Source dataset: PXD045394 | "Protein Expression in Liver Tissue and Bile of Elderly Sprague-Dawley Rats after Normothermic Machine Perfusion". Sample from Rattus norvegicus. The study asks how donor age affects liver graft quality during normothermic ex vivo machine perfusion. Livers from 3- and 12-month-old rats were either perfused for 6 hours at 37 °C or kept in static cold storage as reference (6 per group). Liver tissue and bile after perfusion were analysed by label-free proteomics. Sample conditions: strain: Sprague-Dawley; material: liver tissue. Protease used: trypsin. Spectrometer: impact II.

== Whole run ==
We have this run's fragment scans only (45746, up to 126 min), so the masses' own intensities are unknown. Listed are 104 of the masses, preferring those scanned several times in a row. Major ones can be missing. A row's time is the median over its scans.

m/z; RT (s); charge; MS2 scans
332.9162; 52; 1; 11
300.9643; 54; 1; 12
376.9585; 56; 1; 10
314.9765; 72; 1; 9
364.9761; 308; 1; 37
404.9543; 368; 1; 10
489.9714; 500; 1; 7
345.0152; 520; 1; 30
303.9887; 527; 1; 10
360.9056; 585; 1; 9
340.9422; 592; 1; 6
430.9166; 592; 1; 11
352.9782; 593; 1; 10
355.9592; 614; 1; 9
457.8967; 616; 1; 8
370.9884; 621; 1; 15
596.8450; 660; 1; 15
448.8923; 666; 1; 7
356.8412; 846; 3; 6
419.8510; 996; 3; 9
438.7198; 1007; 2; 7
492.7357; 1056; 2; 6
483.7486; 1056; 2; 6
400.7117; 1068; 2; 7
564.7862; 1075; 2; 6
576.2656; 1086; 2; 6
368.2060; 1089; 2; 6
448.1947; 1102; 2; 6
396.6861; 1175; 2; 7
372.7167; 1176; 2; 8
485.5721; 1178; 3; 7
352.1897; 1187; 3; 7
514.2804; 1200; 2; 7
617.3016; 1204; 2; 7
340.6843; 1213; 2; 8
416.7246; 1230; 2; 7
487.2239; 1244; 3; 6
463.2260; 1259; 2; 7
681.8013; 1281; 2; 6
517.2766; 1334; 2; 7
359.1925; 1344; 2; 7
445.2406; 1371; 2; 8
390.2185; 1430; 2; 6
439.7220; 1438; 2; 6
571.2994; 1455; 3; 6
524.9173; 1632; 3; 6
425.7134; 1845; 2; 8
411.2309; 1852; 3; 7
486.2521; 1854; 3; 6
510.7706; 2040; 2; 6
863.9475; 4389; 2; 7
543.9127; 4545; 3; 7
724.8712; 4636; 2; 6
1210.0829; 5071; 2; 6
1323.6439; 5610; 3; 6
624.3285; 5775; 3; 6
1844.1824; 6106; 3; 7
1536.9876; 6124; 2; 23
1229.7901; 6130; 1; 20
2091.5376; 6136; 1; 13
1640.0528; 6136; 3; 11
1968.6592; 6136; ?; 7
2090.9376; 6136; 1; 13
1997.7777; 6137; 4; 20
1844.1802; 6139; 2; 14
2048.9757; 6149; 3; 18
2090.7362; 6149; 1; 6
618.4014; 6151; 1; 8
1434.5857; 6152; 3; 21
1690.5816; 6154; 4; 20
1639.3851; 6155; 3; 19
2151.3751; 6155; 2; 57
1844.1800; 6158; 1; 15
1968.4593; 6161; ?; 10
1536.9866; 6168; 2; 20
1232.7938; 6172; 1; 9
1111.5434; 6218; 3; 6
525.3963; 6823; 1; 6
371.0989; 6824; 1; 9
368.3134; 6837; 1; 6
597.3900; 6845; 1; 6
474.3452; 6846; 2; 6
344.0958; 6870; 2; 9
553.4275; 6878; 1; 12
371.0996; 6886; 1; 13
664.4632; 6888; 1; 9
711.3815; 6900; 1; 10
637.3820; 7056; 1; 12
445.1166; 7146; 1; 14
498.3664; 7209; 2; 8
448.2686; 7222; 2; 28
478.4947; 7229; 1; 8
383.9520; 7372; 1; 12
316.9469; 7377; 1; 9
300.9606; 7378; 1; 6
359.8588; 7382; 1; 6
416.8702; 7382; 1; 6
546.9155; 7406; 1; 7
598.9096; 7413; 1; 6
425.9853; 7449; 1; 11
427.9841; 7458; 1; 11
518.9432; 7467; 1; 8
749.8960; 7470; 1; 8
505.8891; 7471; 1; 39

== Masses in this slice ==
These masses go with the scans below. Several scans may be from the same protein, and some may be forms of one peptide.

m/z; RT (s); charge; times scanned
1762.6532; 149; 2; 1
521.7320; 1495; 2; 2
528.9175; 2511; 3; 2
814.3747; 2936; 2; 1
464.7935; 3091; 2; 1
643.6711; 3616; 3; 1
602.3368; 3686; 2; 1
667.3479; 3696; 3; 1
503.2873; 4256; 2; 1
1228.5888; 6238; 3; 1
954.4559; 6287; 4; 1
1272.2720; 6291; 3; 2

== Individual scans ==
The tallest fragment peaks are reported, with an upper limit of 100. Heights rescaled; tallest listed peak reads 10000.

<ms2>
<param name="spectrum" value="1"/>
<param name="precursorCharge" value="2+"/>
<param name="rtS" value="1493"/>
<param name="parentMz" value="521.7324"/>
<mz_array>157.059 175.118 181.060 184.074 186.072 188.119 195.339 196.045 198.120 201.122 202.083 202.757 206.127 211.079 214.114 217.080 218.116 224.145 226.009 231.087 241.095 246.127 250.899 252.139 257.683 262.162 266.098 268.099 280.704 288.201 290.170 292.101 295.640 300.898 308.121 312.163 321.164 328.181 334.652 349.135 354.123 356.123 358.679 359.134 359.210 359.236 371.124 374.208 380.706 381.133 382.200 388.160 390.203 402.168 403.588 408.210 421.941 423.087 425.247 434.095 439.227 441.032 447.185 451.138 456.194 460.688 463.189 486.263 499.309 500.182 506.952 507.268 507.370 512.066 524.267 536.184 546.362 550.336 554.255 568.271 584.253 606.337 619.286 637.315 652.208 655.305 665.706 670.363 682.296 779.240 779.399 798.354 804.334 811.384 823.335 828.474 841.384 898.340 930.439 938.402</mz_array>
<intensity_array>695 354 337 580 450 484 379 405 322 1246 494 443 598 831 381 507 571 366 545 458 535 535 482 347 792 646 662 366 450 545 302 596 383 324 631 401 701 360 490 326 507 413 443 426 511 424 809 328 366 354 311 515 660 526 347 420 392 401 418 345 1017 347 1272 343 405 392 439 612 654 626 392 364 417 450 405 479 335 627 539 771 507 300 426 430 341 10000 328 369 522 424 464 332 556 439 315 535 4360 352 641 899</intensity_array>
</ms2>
Proposed peptide: NSWSETYR (95%)
Fragment assignments:
- 175.118: y1
- 184.074: b2-H2O
- 202.083: b2
- 388.160: b3
- 439.227: y3
- 456.194: y7-NH3²⁺
- 568.271: y4
- 655.305: y5
- 841.384: y6

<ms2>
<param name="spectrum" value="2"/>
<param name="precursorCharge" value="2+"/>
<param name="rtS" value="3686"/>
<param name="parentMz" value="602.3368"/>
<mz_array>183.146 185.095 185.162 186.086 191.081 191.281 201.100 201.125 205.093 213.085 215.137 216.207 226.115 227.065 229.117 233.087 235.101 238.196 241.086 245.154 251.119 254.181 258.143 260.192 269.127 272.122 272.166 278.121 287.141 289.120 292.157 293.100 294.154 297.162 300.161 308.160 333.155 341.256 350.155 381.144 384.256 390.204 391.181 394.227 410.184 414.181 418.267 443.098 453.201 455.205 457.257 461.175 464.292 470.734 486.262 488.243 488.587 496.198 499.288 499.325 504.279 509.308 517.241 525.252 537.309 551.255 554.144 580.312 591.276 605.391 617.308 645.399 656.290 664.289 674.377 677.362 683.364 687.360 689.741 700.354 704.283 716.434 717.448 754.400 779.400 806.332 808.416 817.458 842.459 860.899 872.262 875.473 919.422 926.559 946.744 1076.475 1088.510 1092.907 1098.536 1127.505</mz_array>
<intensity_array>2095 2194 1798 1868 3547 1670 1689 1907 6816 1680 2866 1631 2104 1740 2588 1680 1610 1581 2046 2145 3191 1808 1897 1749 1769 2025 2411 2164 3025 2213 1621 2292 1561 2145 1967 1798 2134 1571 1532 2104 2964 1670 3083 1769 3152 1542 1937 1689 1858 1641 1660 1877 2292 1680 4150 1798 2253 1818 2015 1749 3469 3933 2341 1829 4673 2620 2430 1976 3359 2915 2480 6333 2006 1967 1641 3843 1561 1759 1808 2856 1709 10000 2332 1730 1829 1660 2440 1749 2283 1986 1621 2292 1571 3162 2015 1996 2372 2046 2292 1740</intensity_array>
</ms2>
Proposed peptide: YNPLAGGLLTGK (60%)
Fragment assignments:
- 418.267: y4
- 488.243: b4
- 645.399: y7
- 716.434: y8
- 926.559: y10

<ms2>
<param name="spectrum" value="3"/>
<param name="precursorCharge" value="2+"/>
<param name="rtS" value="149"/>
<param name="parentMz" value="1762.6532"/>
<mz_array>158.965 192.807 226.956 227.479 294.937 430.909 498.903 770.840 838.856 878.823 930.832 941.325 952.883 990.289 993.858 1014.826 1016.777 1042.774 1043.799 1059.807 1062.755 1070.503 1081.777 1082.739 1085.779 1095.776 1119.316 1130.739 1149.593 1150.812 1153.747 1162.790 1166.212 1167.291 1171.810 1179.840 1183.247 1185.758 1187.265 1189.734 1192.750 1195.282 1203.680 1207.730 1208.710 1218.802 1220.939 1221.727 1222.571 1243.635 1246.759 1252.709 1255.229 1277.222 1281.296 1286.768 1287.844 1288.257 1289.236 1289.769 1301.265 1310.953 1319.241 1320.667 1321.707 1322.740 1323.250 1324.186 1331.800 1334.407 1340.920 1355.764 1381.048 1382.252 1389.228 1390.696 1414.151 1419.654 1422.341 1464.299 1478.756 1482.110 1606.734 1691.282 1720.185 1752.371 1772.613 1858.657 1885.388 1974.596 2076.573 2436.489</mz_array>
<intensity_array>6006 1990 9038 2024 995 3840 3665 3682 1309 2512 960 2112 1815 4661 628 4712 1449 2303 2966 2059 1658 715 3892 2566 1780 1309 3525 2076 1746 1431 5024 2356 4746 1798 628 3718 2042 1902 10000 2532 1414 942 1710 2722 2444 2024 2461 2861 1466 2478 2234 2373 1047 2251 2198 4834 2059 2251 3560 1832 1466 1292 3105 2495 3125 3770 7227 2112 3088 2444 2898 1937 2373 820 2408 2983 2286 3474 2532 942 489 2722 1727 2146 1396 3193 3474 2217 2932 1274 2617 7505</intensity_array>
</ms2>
Proposed peptide: no confident match

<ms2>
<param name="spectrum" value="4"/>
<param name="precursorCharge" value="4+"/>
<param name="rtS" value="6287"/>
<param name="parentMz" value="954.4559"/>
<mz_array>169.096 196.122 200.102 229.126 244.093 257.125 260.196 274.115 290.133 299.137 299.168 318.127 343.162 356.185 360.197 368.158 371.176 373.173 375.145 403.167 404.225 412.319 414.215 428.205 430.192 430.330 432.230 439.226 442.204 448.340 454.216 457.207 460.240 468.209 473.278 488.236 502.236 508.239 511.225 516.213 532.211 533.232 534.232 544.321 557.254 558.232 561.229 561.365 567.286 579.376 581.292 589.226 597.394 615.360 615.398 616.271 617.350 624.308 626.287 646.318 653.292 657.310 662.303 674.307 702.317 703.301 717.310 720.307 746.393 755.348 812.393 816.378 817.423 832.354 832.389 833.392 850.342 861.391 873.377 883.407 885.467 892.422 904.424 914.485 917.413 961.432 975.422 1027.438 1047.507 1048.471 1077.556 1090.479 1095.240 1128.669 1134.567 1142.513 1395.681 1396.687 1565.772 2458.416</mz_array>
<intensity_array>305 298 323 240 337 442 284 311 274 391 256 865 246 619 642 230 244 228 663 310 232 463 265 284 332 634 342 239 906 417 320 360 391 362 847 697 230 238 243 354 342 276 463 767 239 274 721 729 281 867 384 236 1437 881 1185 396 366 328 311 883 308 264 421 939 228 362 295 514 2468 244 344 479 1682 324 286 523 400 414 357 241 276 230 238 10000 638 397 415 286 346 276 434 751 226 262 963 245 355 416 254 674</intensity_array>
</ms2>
Proposed peptide: MWGWLWTEAGAQYELENALGIGGFGYPAMAAINAR (99%)
Fragment assignments:
- 169.096: int PA
- 200.102: int AQ
- 229.126: y2-NH3
- 244.093: int EN
- 257.125: int GAQ
- 290.133: a2
- 299.168: int NAL
- 318.127: b2
- 360.197: y3
- 368.158: int FGY
- 371.176: int PAMA
- 375.145: b3
- 473.278: y4
- 533.232: a4
- 544.321: y5
- 561.229: b4
- 615.360: y6
- 646.318: a5
- 674.307: b5
- 746.393: y7
- 817.423: y8
- 914.485: y9
- 961.432: b7
- 1077.556: y10
- 1090.479: b8
- 1134.567: y11
- 1395.681: y14
- 1396.687: y14+i
- 1565.772: y16

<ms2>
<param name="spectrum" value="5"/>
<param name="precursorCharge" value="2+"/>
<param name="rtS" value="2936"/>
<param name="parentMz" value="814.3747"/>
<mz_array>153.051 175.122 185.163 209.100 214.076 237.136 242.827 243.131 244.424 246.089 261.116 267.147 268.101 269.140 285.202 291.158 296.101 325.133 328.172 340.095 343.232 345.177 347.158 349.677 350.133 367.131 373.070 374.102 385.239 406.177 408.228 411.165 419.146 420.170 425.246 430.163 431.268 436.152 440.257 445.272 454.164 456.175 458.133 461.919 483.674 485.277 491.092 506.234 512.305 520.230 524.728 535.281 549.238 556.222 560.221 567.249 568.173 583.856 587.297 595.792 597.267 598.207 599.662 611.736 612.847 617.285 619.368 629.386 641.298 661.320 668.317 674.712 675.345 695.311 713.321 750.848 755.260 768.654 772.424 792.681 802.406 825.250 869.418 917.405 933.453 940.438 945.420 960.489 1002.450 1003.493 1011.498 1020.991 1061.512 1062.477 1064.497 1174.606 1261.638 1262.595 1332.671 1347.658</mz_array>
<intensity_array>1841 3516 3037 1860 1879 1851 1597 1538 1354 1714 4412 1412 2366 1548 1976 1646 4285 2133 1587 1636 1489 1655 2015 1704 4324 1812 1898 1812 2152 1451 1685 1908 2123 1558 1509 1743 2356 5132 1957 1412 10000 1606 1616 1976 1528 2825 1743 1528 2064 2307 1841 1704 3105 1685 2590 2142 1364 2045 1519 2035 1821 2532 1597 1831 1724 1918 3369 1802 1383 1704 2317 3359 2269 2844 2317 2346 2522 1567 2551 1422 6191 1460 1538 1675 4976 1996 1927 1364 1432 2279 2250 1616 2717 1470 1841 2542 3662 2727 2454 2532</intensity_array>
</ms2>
Proposed peptide: [+43.0058]-DHASIQMNVAEVDR (90%)
Fragment assignments:
- 175.122: y1
- 268.101: a2
- 296.101: b2
- 367.131: b3
- 436.152: b4-H2O
- 454.164: b4
- 520.230: b9²⁺
- 549.238: b5-H2O
- 567.249: b5
- 695.311: b6
- 802.406: y7
- 933.453: y8
- 1061.512: y9
- 1174.606: y10
- 1261.638: y11
- 1332.671: y12

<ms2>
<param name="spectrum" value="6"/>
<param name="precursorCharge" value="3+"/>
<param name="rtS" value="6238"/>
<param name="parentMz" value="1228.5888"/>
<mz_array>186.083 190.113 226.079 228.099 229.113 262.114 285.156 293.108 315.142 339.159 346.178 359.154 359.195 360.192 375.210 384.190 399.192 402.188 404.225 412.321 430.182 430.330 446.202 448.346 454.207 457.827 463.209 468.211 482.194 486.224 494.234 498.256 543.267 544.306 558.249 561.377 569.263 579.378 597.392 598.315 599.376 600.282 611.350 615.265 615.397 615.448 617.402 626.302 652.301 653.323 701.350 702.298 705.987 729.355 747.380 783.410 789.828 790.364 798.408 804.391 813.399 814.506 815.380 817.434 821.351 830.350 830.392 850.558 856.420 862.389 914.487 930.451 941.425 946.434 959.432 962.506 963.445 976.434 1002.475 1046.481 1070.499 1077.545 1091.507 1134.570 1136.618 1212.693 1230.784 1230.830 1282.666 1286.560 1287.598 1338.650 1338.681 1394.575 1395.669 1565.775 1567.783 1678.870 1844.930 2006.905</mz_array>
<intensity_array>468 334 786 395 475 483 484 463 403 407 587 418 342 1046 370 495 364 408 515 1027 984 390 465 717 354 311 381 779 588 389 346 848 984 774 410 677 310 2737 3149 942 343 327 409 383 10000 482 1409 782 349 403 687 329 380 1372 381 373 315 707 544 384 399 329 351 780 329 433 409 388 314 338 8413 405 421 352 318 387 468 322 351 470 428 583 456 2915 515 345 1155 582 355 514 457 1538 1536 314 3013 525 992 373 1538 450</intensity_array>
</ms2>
Relative to scan 4, this peptide measures about 131.05 Da lighter. Shared peaks include scan 4's y3, y8, y9, y10, y11, y14 and y16. Shifted by that mass: that scan's b4 to 430.182 (b3 here), b5 to 543.267 (b4 here), b7 to 830.392 (b6 here), b8 to 959.432 (b7 here).
Proposed peptide: WGWLWTEAGAQYELENALGIGGFGYPAMAAINAR (90%)
Fragment assignments:
- 262.114: int GGF
- 359.154: int TEAG
- 360.192: y3
- 402.188: a3
- 430.182: b3
- 543.267: b4
- 544.306: y5
- 598.315: y6-NH3
- 701.350: a5
- 729.355: b5
- 783.410: y16²⁺
- 817.434: y8
- 830.392: b6
- 914.487: y9
- 941.425: b7-H2O
- 959.432: b7
- 1077.545: y10
- 1134.570: y11
- 1286.560: b11
- 1338.650: y13
- 1395.669: y14
- 1565.775: y16
- 1678.870: y17

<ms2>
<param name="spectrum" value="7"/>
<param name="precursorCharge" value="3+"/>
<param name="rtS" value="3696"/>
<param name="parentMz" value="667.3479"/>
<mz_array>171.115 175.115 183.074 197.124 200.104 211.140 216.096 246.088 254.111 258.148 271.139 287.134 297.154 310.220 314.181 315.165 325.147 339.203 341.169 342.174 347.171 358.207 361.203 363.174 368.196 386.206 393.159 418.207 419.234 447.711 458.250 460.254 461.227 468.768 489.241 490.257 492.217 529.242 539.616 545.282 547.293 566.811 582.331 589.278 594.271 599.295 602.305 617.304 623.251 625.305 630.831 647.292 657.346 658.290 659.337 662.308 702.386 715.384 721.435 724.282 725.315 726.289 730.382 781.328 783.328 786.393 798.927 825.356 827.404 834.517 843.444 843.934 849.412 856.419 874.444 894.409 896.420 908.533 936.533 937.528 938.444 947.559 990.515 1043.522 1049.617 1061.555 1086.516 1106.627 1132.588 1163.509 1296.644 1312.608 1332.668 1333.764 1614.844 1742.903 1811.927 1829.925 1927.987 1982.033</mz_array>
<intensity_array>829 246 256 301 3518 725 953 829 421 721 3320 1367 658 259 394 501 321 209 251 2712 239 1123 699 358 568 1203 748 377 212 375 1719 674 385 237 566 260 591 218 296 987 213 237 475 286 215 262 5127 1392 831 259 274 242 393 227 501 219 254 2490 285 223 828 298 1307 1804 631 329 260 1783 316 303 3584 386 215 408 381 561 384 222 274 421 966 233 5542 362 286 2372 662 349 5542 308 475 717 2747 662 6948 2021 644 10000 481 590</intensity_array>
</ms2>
Proposed peptide: AVSGAPLRPGTVLGTMEMGR (90%)
Fragment assignments:
- 171.115: b2
- 216.096: int SGA
- 258.148: b3
- 297.154: b4-H2O
- 315.165: b4
- 339.203: int GAPL
- 358.207: a5
- 363.174: y3
- 368.196: b5-H2O
- 386.206: b5
- 447.711: y8²⁺
- 492.217: y4
- 781.328: y7
- 798.927: y15-H2O²⁺
- 843.444: y16²⁺
- 894.409: y8
- 1106.627: b12
- 1614.844: y15
- 1742.903: y17
- 1811.927: y18-H2O
- 1829.925: y18

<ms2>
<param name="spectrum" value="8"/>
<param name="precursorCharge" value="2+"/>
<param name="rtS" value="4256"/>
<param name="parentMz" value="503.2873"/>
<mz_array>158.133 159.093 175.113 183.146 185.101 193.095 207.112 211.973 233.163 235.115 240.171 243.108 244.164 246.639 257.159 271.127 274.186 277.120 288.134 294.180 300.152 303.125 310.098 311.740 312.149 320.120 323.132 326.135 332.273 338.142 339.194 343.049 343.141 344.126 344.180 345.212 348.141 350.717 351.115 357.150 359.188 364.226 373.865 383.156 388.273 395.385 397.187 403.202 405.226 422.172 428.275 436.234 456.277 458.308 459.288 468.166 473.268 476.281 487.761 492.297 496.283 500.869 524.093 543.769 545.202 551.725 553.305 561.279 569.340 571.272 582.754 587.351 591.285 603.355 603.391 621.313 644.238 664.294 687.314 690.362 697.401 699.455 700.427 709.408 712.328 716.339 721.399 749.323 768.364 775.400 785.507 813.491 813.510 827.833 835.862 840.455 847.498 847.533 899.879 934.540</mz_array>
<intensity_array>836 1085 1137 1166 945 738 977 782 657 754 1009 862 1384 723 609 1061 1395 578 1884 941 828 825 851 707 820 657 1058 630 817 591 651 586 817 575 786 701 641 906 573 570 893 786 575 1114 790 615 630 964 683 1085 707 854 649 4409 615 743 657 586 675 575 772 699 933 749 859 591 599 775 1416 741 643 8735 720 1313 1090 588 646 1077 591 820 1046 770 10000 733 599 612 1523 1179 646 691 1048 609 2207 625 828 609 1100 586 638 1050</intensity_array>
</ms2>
Proposed peptide: ASFLEALVR (99%)
Fragment assignments:
- 257.159: y2-NH3
- 274.186: y2
- 288.134: b3-H2O
- 294.180: y5²⁺
- 350.717: y6²⁺
- 458.308: y4
- 569.340: y5-H2O
- 587.351: y5
- 700.427: y6
- 847.498: y7
- 934.540: y8

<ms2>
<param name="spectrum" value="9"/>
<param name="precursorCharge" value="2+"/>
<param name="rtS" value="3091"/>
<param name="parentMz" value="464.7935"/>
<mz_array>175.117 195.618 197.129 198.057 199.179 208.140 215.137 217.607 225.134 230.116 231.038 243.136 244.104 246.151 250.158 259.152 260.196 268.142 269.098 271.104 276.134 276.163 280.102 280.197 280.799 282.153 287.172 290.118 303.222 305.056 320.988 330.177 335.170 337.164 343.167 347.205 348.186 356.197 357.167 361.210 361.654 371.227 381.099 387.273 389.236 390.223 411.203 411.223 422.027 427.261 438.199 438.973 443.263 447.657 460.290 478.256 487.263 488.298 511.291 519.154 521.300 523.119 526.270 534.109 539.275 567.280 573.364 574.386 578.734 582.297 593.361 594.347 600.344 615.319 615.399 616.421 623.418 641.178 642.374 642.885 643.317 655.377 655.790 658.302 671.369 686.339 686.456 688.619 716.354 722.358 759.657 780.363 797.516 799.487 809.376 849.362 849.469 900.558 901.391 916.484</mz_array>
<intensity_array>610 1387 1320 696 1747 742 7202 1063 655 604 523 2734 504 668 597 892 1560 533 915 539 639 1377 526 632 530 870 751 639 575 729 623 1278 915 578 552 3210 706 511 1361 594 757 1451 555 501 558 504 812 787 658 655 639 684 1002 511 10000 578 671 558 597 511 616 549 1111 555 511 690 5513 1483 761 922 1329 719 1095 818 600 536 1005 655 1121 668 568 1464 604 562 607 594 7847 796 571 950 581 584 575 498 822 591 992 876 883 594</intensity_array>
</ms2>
Proposed peptide: EIIILATR (99%)
Fragment assignments:
- 175.117: y1
- 215.137: a2
- 243.136: b2
- 276.163: y2
- 330.177: y3-NH3
- 347.205: y3
- 443.263: y4-NH3
- 460.290: y4
- 573.364: y5
- 686.456: y6

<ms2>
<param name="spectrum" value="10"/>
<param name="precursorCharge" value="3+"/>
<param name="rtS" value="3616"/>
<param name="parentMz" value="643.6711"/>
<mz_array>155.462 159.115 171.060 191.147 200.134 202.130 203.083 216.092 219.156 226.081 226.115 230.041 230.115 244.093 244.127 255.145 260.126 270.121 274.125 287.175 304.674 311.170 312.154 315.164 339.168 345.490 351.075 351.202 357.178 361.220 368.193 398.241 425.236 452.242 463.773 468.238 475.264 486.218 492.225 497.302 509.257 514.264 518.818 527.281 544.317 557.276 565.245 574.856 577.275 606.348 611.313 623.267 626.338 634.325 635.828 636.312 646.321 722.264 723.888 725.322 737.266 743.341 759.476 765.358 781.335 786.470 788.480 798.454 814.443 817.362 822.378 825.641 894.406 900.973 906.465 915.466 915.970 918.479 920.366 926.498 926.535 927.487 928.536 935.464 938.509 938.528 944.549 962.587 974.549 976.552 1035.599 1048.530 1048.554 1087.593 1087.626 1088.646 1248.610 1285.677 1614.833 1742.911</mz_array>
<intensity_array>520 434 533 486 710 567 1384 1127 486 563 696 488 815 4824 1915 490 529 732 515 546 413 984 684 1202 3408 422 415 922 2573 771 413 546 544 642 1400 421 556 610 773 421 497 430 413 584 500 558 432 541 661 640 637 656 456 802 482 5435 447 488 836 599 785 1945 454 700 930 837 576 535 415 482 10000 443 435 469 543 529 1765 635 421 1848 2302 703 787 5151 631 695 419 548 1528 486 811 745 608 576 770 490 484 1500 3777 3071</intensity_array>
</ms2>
Against scan 7, this peptide measures about 71.03 Da lighter. Recurring here: scan 7's y4, y7, y8, y15 and y17. Moved by the same mass: scan 7's b4 to 244.127 (b3 here), b12 to 1035.599 (b11 here).
Proposed peptide: VSGAPLRPGTVLGTMEMGR (99%)
Fragment assignments:
- 159.115: a2
- 226.115: b3-H2O
- 244.127: b3
- 315.164: b4
- 492.225: y4
- 623.267: y5
- 781.335: y7
- 894.406: y8
- 906.465: y18-H2O²⁺
- 915.466: y18²⁺
- 1035.599: b11
- 1248.610: y12
- 1614.833: y15
- 1742.911: y17

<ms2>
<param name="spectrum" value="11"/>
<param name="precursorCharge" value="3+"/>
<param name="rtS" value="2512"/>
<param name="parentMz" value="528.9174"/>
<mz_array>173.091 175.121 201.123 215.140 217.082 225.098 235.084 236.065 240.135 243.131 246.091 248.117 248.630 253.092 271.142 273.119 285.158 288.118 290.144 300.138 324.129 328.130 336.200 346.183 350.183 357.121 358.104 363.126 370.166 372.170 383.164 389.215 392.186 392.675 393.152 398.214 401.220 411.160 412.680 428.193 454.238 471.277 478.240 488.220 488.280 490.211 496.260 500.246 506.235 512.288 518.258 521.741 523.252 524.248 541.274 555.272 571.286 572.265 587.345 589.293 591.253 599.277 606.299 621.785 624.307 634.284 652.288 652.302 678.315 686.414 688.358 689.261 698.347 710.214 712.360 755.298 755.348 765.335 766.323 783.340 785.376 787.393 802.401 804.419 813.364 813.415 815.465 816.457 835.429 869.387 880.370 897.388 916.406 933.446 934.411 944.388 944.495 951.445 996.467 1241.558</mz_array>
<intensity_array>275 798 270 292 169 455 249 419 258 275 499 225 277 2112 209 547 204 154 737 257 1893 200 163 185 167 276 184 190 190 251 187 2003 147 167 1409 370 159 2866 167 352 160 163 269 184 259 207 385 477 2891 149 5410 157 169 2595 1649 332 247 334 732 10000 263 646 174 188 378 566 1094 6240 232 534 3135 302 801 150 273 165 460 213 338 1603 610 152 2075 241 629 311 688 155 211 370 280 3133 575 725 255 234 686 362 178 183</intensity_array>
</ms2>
Relative to scan 5, this peptide measures about 43.00 Da lighter. The peaks in common include scan 5's y1, y7 and y8. Moved by the same mass: scan 5's b2 to 253.092, b3 to 324.129, b4 to 411.160, b5 to 524.248, b6 to 652.302.
Proposed peptide: DHASIQMNVAEVDR (99%)
Fragment assignments:
- 175.121: y1
- 201.123: int SI
- 225.098: a2
- 235.084: b2-H2O
- 246.091: int MN
- 253.092: b2
- 273.119: y2-NH3
- 290.144: y2
- 324.129: b3
- 383.164: b7-H2O²⁺
- 389.215: y3
- 393.152: b4-H2O
- 411.160: b4
- 490.211: b9-NH3²⁺
- 500.246: y4-H2O
- 506.235: b5-H2O
- 518.258: y4
- 523.252: prec-NH3³⁺
- 524.248: b5
- 571.286: y5-H2O
- 572.265: y5-NH3
- 589.293: y5
- 624.307: a6
- 634.284: b6-H2O
- 652.302: b6
- 688.358: y6
- 755.348: a7
- 765.335: b7-H2O
- 766.323: b7-NH3
- 783.340: b7
- 785.376: y7-NH3
- 802.401: y7
- 869.387: a8
- 880.370: b8-NH3
- 897.388: b8
- 916.406: y8-NH3
- 933.446: y8
- 996.467: b9

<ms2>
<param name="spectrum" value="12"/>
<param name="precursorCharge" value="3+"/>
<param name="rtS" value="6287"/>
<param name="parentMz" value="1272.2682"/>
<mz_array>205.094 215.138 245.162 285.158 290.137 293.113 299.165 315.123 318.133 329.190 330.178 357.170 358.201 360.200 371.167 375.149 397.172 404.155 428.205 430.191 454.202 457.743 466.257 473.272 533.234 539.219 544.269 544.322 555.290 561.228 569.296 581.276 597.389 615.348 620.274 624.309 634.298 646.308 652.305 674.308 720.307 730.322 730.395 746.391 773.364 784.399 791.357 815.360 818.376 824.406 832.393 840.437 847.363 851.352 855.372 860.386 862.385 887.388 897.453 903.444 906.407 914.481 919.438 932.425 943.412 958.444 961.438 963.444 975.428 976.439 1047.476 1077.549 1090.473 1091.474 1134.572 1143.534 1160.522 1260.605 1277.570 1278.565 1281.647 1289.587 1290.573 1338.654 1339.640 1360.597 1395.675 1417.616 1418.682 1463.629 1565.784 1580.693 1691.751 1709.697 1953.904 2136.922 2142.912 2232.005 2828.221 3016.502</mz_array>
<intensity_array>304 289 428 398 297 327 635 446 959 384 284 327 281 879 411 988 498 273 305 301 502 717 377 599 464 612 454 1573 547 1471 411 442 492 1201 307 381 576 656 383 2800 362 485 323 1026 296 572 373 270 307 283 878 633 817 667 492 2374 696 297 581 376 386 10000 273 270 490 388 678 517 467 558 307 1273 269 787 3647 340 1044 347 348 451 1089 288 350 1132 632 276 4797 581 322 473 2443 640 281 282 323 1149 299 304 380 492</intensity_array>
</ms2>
Same neutral mass as scan 4, at another charge and at about the same time. Recurring here: that scan's y5, y6, y7, y9, y10, y11, y14 and y16.
Proposed peptide: MWGWLWTEAGAQYELENALGIGGFGYPAMAAINAR (99%)
Fragment assignments:
- 290.137: a2
- 293.113: int YE
- 318.133: b2
- 360.200: y3
- 375.149: b3
- 457.743: y9²⁺
- 533.234: a4
- 544.322: y5
- 555.290: int PAMAAI
- 561.228: b4
- 615.348: y6
- 674.308: b5
- 746.391: y7
- 832.393: a6
- 860.386: b6
- 897.453: y9-NH3
- 914.481: y9
- 943.412: b7-H2O
- 961.438: b7
- 1077.549: y10
- 1090.473: b8
- 1134.572: y11
- 1281.647: y12
- 1289.587: b11
- 1338.654: y13
- 1395.675: y14
- 1417.616: b12
- 1418.682: y28-H2O²⁺
- 1565.784: y16
- 1580.693: b13
- 1691.751: b14-H2O
- 2136.922: b18
- 2232.005: b19-H2O

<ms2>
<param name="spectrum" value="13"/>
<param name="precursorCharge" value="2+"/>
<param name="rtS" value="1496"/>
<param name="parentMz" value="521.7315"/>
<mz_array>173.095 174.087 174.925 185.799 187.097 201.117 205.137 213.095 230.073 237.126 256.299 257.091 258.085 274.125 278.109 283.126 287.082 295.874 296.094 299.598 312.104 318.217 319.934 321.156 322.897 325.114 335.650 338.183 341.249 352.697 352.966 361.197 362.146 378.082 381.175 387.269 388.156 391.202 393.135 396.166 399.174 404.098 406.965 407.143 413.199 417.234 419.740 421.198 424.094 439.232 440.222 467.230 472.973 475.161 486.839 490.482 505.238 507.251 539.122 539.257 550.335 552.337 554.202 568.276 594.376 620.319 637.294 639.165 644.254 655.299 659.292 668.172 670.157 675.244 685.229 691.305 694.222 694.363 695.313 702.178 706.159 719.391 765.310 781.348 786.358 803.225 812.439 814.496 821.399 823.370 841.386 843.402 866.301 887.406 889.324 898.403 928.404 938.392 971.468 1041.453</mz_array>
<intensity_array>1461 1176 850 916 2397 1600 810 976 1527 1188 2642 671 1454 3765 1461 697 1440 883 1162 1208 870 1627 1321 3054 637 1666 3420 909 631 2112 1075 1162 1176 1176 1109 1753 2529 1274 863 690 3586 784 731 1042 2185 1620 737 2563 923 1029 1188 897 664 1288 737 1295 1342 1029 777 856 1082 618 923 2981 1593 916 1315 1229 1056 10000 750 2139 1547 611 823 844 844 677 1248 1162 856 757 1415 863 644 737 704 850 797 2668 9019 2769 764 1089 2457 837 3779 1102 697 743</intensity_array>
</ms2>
Same precursor as scan 1 and at about the same time. Shared peaks include that scan's b3, y3, y4, y5 and y6.
Proposed peptide: NSWSETYR (99%)
Fragment assignments:
- 174.087: a2
- 321.156: y2-NH3
- 338.183: y2
- 388.156: b3
- 421.198: y6²⁺
- 439.232: y3
- 568.276: y4
- 637.294: y5-H2O
- 655.299: y5
- 823.370: y6-H2O
- 841.386: y6
- 928.404: y7

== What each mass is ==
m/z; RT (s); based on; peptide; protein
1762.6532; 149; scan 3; unknown; -
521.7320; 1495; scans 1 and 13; NSWSETYR; Akr7a2
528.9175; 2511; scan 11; DHASIQMNVAEVDR; Rps21
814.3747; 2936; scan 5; [+43.0058]-DHASIQMNVAEVDR; Rps21
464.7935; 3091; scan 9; EIIILATR; Rps3
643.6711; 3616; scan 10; VSGAPLRPGTVLGTMEMGR; Akr7a2
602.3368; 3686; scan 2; YNPLAGGLLTGK (uncertain); Akr7a2, if the peptide is right
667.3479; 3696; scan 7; AVSGAPLRPGTVLGTMEMGR; Akr7a2
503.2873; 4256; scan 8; ASFLEALVR; Eif3j
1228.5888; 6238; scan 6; WGWLWTEAGAQYELENALGIGGFGYPAMAAINAR; Pdia6
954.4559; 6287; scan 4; MWGWLWTEAGAQYELENALGIGGFGYPAMAAINAR; Pdia6
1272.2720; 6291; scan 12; MWGWLWTEAGAQYELENALGIGGFGYPAMAAINAR; Pdia6

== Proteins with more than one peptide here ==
- Scans 1, 7, 10 and 13: 3 peptides of Aflatoxin B1 aldehyde reductase member 2 (Akr7a2, Q8CG45). These scans cover residues 38-57 and 262-269 of its 367 residues. Scan 2 may belong here too.
- Scans 4, 6 and 12: 2 peptides of Protein disulfide-isomerase A6 (Pdia6, Q63081). These scans cover residues 331-365 of its 440 residues.